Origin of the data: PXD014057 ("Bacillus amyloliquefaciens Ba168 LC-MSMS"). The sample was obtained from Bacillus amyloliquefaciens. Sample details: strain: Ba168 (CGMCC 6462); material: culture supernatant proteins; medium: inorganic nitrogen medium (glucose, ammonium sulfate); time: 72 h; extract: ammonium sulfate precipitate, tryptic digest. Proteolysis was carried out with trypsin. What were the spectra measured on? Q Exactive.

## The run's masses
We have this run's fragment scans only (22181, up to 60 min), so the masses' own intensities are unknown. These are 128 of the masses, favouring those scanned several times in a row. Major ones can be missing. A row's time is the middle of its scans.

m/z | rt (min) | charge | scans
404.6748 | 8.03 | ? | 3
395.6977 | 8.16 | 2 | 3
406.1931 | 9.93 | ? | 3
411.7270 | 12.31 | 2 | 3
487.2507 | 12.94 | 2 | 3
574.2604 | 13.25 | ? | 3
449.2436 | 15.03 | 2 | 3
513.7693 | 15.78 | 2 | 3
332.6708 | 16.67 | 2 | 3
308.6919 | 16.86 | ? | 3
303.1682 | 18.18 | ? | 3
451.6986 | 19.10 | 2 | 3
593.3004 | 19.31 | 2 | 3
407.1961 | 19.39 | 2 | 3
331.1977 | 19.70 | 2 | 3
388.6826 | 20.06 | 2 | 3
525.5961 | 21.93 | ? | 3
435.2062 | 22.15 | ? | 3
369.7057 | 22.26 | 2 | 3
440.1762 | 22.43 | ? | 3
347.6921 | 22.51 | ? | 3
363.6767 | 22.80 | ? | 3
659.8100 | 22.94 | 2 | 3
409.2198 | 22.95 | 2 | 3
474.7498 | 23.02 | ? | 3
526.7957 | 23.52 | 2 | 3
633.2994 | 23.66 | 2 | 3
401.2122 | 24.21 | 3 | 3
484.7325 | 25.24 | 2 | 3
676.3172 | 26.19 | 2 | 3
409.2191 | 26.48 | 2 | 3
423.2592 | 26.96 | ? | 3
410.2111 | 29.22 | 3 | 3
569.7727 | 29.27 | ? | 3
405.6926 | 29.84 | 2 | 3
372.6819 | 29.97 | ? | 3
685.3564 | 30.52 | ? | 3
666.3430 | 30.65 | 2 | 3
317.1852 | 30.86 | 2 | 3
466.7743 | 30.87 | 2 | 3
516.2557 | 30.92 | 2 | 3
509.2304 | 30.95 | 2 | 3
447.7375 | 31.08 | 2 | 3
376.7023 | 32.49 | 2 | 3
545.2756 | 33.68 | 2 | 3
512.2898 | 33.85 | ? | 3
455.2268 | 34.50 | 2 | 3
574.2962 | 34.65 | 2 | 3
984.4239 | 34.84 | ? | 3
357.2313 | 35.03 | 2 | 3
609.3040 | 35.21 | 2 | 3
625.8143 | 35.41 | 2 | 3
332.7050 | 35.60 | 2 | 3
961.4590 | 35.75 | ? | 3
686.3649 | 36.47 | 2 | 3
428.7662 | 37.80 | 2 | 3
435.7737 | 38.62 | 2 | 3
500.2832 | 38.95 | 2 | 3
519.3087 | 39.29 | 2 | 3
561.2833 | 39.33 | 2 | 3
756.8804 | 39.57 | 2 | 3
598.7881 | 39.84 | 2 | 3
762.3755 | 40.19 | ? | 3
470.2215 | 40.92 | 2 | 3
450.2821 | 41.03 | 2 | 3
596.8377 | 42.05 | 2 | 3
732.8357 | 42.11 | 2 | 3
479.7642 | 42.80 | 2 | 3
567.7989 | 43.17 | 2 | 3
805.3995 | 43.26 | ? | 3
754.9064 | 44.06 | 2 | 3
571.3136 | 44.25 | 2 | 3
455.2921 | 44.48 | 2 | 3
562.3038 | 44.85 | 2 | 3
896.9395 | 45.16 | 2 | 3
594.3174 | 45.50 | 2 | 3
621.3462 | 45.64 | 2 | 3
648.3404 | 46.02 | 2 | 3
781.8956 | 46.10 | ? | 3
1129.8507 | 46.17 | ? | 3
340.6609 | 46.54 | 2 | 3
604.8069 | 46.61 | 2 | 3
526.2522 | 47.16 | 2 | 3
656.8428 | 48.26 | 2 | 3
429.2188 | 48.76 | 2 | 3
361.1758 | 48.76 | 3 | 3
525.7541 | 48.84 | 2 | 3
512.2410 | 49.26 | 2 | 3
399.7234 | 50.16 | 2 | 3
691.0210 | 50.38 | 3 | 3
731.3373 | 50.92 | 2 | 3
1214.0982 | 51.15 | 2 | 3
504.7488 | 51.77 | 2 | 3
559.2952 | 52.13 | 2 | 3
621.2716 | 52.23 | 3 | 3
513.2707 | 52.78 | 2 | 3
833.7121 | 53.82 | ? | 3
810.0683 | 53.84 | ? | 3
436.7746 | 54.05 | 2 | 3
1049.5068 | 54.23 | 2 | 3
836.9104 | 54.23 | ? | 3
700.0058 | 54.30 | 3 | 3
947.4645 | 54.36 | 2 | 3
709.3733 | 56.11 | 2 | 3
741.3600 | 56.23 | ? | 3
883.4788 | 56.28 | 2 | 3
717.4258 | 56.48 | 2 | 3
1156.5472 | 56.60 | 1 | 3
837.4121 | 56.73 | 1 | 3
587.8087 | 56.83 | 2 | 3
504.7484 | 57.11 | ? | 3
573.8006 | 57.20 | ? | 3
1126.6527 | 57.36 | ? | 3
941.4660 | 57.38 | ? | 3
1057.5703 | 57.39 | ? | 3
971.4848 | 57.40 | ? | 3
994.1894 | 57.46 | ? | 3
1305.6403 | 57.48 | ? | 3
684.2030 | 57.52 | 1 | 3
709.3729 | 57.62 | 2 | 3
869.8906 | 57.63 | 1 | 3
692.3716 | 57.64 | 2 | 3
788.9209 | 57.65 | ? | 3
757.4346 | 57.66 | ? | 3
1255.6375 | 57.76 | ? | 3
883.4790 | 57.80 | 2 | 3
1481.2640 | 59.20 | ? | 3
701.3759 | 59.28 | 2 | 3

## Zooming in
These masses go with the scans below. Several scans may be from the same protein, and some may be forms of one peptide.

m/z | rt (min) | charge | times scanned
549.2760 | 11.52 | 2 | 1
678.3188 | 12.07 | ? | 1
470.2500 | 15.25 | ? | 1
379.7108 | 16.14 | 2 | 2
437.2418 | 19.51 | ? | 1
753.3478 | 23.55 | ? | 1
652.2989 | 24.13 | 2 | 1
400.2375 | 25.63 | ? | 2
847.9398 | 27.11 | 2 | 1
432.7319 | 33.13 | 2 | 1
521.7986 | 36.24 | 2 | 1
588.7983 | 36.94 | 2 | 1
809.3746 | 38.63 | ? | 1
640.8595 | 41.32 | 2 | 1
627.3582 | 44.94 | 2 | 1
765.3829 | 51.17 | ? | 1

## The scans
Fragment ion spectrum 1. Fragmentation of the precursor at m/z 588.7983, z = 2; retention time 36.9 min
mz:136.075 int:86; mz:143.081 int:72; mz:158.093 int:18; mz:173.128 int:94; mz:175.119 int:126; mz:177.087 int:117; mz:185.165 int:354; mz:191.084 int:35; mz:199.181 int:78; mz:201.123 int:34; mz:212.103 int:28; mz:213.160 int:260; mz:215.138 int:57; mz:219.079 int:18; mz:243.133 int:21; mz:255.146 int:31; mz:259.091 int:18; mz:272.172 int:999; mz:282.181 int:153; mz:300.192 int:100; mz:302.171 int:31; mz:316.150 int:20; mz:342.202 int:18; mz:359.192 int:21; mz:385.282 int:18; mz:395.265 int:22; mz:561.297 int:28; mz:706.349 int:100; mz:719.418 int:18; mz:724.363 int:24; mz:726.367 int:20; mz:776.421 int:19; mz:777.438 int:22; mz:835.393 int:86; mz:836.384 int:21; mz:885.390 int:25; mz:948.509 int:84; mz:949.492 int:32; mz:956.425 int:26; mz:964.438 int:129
Sequence: VLEEGYVDPR, very high
Peak identities: {"immonium Y": 136.075, "y1-NH3": 158.093, "y1": 175.119, "a2": 185.165, "b2": 213.160, "int(LE-CO)": 215.138, "int(LE)": 243.133, "y2-NH3": 255.146, "int(EE)": 259.091, "y2": 272.172, "b3": 342.202, "y6": 706.349, "y7": 835.393, "y8": 964.438}

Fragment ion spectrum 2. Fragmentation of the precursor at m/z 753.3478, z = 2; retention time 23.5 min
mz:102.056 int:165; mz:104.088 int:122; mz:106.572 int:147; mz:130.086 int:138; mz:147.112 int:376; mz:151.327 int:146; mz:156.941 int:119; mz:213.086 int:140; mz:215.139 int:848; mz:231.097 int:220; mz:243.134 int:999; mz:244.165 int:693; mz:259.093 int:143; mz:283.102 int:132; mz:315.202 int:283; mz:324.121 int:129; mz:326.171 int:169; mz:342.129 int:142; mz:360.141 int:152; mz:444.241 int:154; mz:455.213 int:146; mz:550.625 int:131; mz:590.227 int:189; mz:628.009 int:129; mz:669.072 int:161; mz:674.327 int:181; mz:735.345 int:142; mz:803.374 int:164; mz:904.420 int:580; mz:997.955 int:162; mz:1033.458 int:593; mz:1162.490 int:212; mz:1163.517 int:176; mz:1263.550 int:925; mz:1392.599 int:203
Sequence: IETEETETEEAPK, very high
Peak identities: {"immonium E": 102.056, "y1-NH3": 130.086, "y1": 147.112, "int(ET-H2O)": 213.086, "a2": 215.139, "int(ET)": 231.097, "b2": 243.134, "y2": 244.165, "int(EE)": 259.093, "y3": 315.202, "b3-H2O": 326.171, "int(ETE-H2O)": 342.129, "int(ETE)": 360.141, "y4": 444.241, "b4-H2O": 455.213, "y6": 674.327, "y7": 803.374, "y8": 904.420, "y9": 1033.458, "y10": 1162.490, "y11": 1263.550, "y12": 1392.599}

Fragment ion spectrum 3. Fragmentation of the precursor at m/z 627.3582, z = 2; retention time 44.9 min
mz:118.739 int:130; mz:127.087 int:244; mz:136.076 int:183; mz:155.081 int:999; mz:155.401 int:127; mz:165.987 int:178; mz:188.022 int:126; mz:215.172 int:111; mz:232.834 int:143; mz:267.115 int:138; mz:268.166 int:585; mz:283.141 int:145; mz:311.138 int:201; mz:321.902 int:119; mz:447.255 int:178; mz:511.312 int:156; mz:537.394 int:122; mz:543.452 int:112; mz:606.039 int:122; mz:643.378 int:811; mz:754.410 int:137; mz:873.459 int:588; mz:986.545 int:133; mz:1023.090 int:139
Sequence: GPLLTEPVSNVK, high
Peak identities: {"a2": 127.087, "b2": 155.081, "b3": 268.166, "y4": 447.255, "y6": 643.378, "y7-H2O": 754.410, "y8": 873.459, "y9": 986.545}

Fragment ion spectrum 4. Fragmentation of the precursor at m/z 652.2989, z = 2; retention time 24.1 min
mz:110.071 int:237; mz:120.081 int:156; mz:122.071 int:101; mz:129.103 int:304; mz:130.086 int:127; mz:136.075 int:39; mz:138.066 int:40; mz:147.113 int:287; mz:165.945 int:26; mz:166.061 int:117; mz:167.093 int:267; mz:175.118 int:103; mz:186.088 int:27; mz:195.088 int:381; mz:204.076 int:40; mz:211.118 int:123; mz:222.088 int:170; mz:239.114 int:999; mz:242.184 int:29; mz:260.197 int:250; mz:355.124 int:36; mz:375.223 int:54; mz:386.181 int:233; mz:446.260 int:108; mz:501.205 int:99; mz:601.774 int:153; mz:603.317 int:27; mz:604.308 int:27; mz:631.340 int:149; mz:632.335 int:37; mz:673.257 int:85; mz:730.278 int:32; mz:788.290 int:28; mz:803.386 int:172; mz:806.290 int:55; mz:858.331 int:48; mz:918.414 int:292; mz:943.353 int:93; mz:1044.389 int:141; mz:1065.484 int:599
Sequence: THFDGDGQADLK, very high
Peak identities: {"immonium H": 110.071, "immonium F": 120.081, "y1-H2O": 129.103, "y1-NH3": 130.086, "y1": 147.113, "int(GQ)": 186.088, "a2": 211.118, "b2": 239.114, "y2-H2O": 242.184, "y2": 260.197, "y3": 375.223, "b3": 386.181, "y4": 446.260, "b4": 501.205, "y11++": 601.774, "y6": 631.340, "b6": 673.257, "b7": 730.278, "y8": 803.386, "b8": 858.331, "y9": 918.414, "b10": 1044.389, "y10": 1065.484}

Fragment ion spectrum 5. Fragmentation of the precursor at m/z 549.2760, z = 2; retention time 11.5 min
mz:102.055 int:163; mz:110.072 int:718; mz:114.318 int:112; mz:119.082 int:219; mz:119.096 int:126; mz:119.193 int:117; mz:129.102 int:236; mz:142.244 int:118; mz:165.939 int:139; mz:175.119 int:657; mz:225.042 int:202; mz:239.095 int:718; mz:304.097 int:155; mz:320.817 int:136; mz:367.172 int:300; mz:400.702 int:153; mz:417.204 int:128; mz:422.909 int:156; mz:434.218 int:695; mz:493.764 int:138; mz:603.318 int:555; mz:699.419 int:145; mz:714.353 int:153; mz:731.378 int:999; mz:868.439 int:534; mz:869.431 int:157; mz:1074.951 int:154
Sequence: TQHQNTVNR, very high
Peak identities: {"immonium H": 110.072, "y1": 175.119, "b3": 367.172, "y5": 603.318, "y6-NH3": 714.353, "y6": 731.378, "y7": 868.439}

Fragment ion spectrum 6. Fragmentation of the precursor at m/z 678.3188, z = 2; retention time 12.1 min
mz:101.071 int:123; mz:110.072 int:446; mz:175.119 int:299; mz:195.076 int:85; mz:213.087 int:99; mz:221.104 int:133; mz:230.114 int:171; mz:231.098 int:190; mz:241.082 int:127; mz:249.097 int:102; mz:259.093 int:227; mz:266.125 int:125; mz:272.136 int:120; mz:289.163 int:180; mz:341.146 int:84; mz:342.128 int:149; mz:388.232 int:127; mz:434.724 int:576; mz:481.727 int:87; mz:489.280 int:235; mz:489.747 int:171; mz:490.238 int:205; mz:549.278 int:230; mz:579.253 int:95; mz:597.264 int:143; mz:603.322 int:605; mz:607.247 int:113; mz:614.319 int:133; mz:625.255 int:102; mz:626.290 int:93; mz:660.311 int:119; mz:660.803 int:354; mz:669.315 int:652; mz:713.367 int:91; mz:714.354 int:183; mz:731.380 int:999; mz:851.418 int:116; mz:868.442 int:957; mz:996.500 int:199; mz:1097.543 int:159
Relative to scan 5, this peptide measures about 258.09 Da heavier. The peaks in common include scan 5's y1, y5, y6 and y7. Shifted by that mass: that scan's b3 to 625.255 (b5 here).
Sequence: EETQHQNTVNR, very high
Peak identities: {"immonium Q": 101.071, "immonium H": 110.072, "y1": 175.119, "int(TQ)": 230.114, "a2": 231.098, "b2-H2O": 241.082, "b2": 259.093, "int(QH)": 266.125, "y2-NH3": 272.136, "y2": 289.163, "b3-H2O": 342.128, "y3": 388.232, "y7++": 434.724, "y4": 489.280, "y8-H2O++": 489.747, "y8-NH3++": 490.238, "y9++": 549.278, "a5": 597.264, "y5": 603.322, "b5-H2O": 607.247, "b5": 625.255, "p-H2O++": 669.315, "y6-H2O": 713.367, "y6-NH3": 714.354, "y6": 731.380, "y7-NH3": 851.418, "y7": 868.442, "y8": 996.500, "y9": 1097.543}

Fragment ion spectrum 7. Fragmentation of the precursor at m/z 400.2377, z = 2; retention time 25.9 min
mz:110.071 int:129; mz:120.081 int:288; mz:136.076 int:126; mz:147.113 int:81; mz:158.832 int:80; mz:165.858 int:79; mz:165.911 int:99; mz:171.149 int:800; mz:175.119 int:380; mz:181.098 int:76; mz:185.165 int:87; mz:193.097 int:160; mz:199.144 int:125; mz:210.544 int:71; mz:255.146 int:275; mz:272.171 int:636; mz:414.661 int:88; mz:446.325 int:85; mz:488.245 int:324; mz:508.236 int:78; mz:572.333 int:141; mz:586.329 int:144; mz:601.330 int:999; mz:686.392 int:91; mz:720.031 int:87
Sequence: VVLSEPR, high
Peak identities: {"a2": 171.149, "y1": 175.119, "b2": 199.144, "y2-NH3": 255.146, "y2": 272.171, "y4": 488.245, "y5": 601.330}

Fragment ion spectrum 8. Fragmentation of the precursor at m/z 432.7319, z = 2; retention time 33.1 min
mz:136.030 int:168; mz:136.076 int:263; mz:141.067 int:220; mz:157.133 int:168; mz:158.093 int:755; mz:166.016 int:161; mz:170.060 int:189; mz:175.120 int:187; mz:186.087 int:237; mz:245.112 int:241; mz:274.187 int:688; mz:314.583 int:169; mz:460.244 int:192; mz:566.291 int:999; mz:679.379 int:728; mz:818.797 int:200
Sequence: NALYEVR, very high
Peak identities: {"immonium Y": 136.076, "a2": 158.093, "y1": 175.120, "b2": 186.087, "y2": 274.187, "y4": 566.291, "y5": 679.379}

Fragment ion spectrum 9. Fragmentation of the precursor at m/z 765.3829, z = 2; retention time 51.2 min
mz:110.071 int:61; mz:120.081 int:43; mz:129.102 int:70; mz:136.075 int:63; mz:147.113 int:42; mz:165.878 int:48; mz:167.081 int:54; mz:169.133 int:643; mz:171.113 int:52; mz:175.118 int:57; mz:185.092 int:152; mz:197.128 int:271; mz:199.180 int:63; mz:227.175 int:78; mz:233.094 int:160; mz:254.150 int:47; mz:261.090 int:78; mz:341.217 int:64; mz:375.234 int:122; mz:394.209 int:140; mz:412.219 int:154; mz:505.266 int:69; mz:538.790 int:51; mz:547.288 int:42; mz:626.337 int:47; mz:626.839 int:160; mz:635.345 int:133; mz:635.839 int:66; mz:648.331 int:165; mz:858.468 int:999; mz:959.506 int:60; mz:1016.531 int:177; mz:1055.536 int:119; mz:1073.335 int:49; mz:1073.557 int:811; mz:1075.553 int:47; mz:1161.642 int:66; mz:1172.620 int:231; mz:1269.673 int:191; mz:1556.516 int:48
Sequence: EMPVGGTPITGDLSR, very high
Peak identities: {"int(PV-CO)": 169.133, "y1": 175.118, "int(PV)": 197.128, "a2": 233.094, "int(PVG)": 254.150, "b2": 261.090, "y3": 375.234, "int(PVGGT)": 412.219, "y5": 547.288, "y13-H2O++": 626.337, "y13-NH3++": 626.839, "y13++": 635.345, "y6": 648.331, "y8": 858.468, "y9": 959.506, "y10": 1016.531, "y11-H2O": 1055.536, "y11": 1073.557, "y12": 1172.620, "y13": 1269.673}

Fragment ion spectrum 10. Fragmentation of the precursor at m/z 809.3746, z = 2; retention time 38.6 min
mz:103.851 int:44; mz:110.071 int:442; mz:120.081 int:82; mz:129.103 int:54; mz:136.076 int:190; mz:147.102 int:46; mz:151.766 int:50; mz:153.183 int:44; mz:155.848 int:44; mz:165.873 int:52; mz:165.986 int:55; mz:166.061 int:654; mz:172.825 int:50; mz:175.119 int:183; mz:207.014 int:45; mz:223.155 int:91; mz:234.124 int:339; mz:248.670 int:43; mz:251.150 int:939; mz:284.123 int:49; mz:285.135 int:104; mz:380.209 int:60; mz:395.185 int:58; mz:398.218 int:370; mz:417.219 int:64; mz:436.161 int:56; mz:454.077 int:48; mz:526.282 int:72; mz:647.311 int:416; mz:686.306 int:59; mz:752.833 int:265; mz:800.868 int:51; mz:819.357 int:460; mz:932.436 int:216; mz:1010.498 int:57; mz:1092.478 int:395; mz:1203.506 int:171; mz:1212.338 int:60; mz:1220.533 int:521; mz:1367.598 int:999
Sequence: IHFQC(cam)IGDTENQR, very high
Peak identities: {"immonium H": 110.071, "immonium F": 120.081, "y1": 175.119, "a2": 223.155, "b2": 251.150, "int(HF)": 285.135, "b3-H2O": 380.209, "b3": 398.218, "y3": 417.219, "int(FQC(cam))": 436.161, "b4": 526.282, "y5": 647.311, "b5": 686.306, "y12++": 752.833, "p-NH3++": 800.868, "y7": 819.357, "y8": 932.436, "y9": 1092.478, "y10-NH3": 1203.506, "y10": 1220.533, "y11": 1367.598}

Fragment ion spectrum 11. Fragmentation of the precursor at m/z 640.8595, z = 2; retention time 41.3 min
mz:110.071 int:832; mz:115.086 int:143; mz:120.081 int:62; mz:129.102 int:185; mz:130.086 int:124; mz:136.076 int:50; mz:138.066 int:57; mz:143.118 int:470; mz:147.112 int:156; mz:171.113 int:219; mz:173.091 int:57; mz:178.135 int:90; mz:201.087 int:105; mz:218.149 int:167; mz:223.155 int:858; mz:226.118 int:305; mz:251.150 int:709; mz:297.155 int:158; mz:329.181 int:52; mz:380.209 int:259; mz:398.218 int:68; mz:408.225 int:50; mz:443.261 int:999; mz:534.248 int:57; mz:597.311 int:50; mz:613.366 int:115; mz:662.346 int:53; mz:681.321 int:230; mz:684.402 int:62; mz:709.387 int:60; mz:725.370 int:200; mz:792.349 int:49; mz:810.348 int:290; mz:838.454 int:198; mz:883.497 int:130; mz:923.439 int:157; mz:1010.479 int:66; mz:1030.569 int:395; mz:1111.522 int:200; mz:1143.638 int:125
Sequence: HLFAQAGLPQAK, very high
Peak identities: {"immonium H": 110.071, "immonium F": 120.081, "y1-H2O": 129.102, "y1-NH3": 130.086, "int(GL-CO)": 143.118, "y1": 147.112, "int(GL)": 171.113, "y2": 218.149, "a2": 223.155, "int(PQ)": 226.118, "b2": 251.150, "int(PQA)": 297.155, "y3-NH3": 329.181, "b3-H2O": 380.209, "b3": 398.218, "y4": 443.261, "b5": 597.311, "y6": 613.366, "y7": 684.402, "b7": 725.370, "b8": 838.454, "y9": 883.497, "y10": 1030.569, "y11": 1143.638}

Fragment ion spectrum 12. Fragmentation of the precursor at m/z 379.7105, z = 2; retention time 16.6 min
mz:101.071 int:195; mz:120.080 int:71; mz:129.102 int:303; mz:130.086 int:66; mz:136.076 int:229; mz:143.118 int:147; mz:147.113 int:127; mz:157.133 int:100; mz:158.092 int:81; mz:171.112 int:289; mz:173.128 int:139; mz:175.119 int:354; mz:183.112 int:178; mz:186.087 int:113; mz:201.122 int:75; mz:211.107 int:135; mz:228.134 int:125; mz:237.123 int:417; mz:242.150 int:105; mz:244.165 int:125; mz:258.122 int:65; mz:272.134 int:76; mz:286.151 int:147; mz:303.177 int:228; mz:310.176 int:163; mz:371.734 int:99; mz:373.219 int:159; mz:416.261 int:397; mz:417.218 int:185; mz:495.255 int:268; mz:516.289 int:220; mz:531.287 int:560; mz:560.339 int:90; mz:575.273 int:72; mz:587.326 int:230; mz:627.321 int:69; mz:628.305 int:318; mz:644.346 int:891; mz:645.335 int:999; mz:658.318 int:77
Sequence: IGGDIQR, very high
Peak identities: {"immonium Q": 101.071, "a2": 143.118, "y1-NH3": 158.092, "b2": 171.112, "y1": 175.119, "b3": 228.134, "int(IQ)": 242.150, "y2-NH3": 286.151, "y2": 303.177, "y3": 416.261, "y4": 531.287, "y6-H2O": 627.321, "y6-NH3": 628.305, "y6": 645.335}

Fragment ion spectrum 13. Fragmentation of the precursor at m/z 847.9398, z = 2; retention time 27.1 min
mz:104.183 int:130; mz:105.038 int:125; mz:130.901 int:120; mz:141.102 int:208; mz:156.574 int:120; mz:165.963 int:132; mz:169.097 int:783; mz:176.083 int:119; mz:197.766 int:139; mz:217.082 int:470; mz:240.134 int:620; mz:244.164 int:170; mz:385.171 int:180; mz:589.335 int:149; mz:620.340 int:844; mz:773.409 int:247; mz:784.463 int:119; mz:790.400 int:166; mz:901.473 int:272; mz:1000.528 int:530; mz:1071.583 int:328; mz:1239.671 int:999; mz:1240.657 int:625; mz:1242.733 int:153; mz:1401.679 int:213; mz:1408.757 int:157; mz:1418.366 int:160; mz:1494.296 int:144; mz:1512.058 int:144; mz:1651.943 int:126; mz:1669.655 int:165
Sequence: SEAPAPAAVQTTQQAPK, very high
Peak identities: {"int(AP-CO)": 141.102, "int(AP)": 169.097, "b2": 217.082, "int(APA)": 240.134, "y2": 244.164, "b4": 385.171, "y12++": 620.340, "y7": 773.409, "y8": 901.473, "y9": 1000.528, "y10": 1071.583, "y12": 1239.671}

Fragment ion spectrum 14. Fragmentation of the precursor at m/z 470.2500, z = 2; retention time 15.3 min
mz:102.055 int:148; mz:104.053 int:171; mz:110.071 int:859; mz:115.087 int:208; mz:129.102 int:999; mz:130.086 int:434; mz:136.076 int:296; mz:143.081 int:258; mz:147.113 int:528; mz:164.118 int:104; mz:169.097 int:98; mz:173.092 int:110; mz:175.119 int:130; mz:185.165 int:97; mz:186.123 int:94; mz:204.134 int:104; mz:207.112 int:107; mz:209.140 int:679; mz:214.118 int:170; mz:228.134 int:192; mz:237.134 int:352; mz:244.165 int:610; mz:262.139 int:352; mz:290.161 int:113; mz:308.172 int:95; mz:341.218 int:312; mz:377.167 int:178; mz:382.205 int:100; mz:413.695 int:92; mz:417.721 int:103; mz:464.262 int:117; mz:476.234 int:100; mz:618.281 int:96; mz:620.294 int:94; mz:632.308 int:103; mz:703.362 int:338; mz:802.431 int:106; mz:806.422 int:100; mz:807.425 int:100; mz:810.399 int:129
Sequence: HVAGVVDDK, very high
Peak identities: {"immonium H": 110.071, "y1-H2O": 129.102, "y1-NH3": 130.086, "y1": 147.113, "a2": 209.140, "int(VAG)": 228.134, "b2": 237.134, "y2": 262.139, "b3-H2O": 290.161, "b3": 308.172, "y3": 377.167, "b5": 464.262, "y4": 476.234, "y7": 703.362, "y8": 802.431}

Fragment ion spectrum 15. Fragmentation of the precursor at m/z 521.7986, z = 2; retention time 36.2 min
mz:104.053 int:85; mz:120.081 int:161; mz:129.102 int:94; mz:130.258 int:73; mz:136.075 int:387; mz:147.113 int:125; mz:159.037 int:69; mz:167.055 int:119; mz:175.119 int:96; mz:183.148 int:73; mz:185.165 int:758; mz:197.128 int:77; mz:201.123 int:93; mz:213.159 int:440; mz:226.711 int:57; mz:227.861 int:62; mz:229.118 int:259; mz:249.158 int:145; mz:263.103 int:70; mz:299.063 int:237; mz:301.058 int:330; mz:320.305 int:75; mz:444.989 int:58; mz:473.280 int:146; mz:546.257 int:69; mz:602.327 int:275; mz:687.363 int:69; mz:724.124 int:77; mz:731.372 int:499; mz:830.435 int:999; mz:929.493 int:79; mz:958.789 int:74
Sequence: IVVEEGIAGR, very high
Peak identities: {"y1": 175.119, "a2": 185.165, "int(VE-CO)": 201.123, "b2": 213.159, "int(VE)": 229.118, "y5": 473.280, "y6": 602.327, "y7": 731.372, "y8": 830.435, "y9": 929.493}

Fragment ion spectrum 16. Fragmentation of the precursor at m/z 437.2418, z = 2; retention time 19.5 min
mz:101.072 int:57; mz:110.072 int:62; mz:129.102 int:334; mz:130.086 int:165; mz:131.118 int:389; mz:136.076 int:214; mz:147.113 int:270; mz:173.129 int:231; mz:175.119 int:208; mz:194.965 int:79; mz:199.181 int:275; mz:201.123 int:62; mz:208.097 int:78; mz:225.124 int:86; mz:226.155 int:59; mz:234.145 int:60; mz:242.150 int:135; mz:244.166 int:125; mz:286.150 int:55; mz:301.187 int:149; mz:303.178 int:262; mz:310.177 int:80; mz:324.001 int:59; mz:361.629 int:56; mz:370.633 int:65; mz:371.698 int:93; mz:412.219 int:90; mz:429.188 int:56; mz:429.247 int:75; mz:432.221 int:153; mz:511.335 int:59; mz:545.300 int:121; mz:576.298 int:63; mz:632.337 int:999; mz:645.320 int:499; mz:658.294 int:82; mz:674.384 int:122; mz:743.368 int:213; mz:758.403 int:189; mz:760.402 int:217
Sequence: LQSIEQR, very high
Peak identities: {"immonium Q": 101.072, "int(SI-CO)": 173.129, "y1": 175.119, "int(SI)": 201.123, "b2-NH3": 225.124, "b2": 242.150, "y2-NH3": 286.150, "a3": 301.187, "y2": 303.178, "y6-H2O++": 371.698, "y3": 432.221, "y4": 545.300, "y5": 632.337, "y6-NH3": 743.368, "y6": 760.402}

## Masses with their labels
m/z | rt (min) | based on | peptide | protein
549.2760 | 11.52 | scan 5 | TQHQNTVNR | ftsZ
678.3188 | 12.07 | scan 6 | EETQHQNTVNR | ftsZ
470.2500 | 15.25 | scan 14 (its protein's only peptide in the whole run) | HVAGVVDDK | zapA (rests on one peptide)
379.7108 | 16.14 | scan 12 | IGGDIQR | sepF
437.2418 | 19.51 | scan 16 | LQSIEQR | prfA
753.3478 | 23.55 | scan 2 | IETEETETEEAPK | Dihydrolipoamide acetyltransferase component of pyruvate dehydrogenase complex (A0AAP4DGT3)
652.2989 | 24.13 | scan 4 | THFDGDGQADLK | MOSC domain-containing protein (A0AAP3YIR1)
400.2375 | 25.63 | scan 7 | VVLSEPR | sepF
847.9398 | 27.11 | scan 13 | SEAPAPAAVQTTQQAPK | Dihydrolipoamide acetyltransferase component of pyruvate dehydrogenase complex (A0AAP4DGT3)
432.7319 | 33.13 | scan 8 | NALYEVR | degS
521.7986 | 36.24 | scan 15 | IVVEEGIAGR | ddl
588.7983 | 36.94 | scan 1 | VLEEGYVDPR | MOSC domain-containing protein (A0AAP3YIR1)
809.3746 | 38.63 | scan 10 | IHFQC(cam)IGDTENQR | degS
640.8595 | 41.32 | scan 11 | HLFAQAGLPQAK | ddl
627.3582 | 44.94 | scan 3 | GPLLTEPVSNVK | ddl
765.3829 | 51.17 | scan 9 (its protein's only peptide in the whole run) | EMPVGGTPITGDLSR | Sporulation protein (A0AAP7TAK7) (rests on one peptide)

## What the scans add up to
- Scans 1 and 4: 2 peptides of MOSC domain-containing protein (PV946_19490, A0AAP3YIR1). These scans cover residues 43-54 and 151-160 of its 219 residues.
- Scans 2 and 13: 2 peptides of Dihydrolipoamide acetyltransferase component of pyruvate dehydrogenase complex (PV946_02055, A0AAP4DGT3). These scans cover residues 77-89 and 159-175 of its 420 residues.
- Scans 3, 11 and 15: 3 peptides of D-alanine--D-alanine ligase (ddl, A0A9Q3QJU7). These scans cover residues 51-62, 141-152 and 216-225 of its 361 residues.
- Scans 5 and 6: 2 peptides of Cell division protein FtsZ (ftsZ, A0A9Q3QK36). These scans cover residues 349-359 of its 382 residues.
- Scans 7 and 12: 2 peptides of Cell division protein SepF (sepF, A0AAP7NB79). These scans cover residues 65-71 and 115-121 of its 152 residues.
- Scans 8 and 10: 2 peptides of Signal transduction histidine-protein kinase/phosphatase DegS (degS, A3KLC1). These scans cover residues 231-237 and 273-285 of its 387 residues.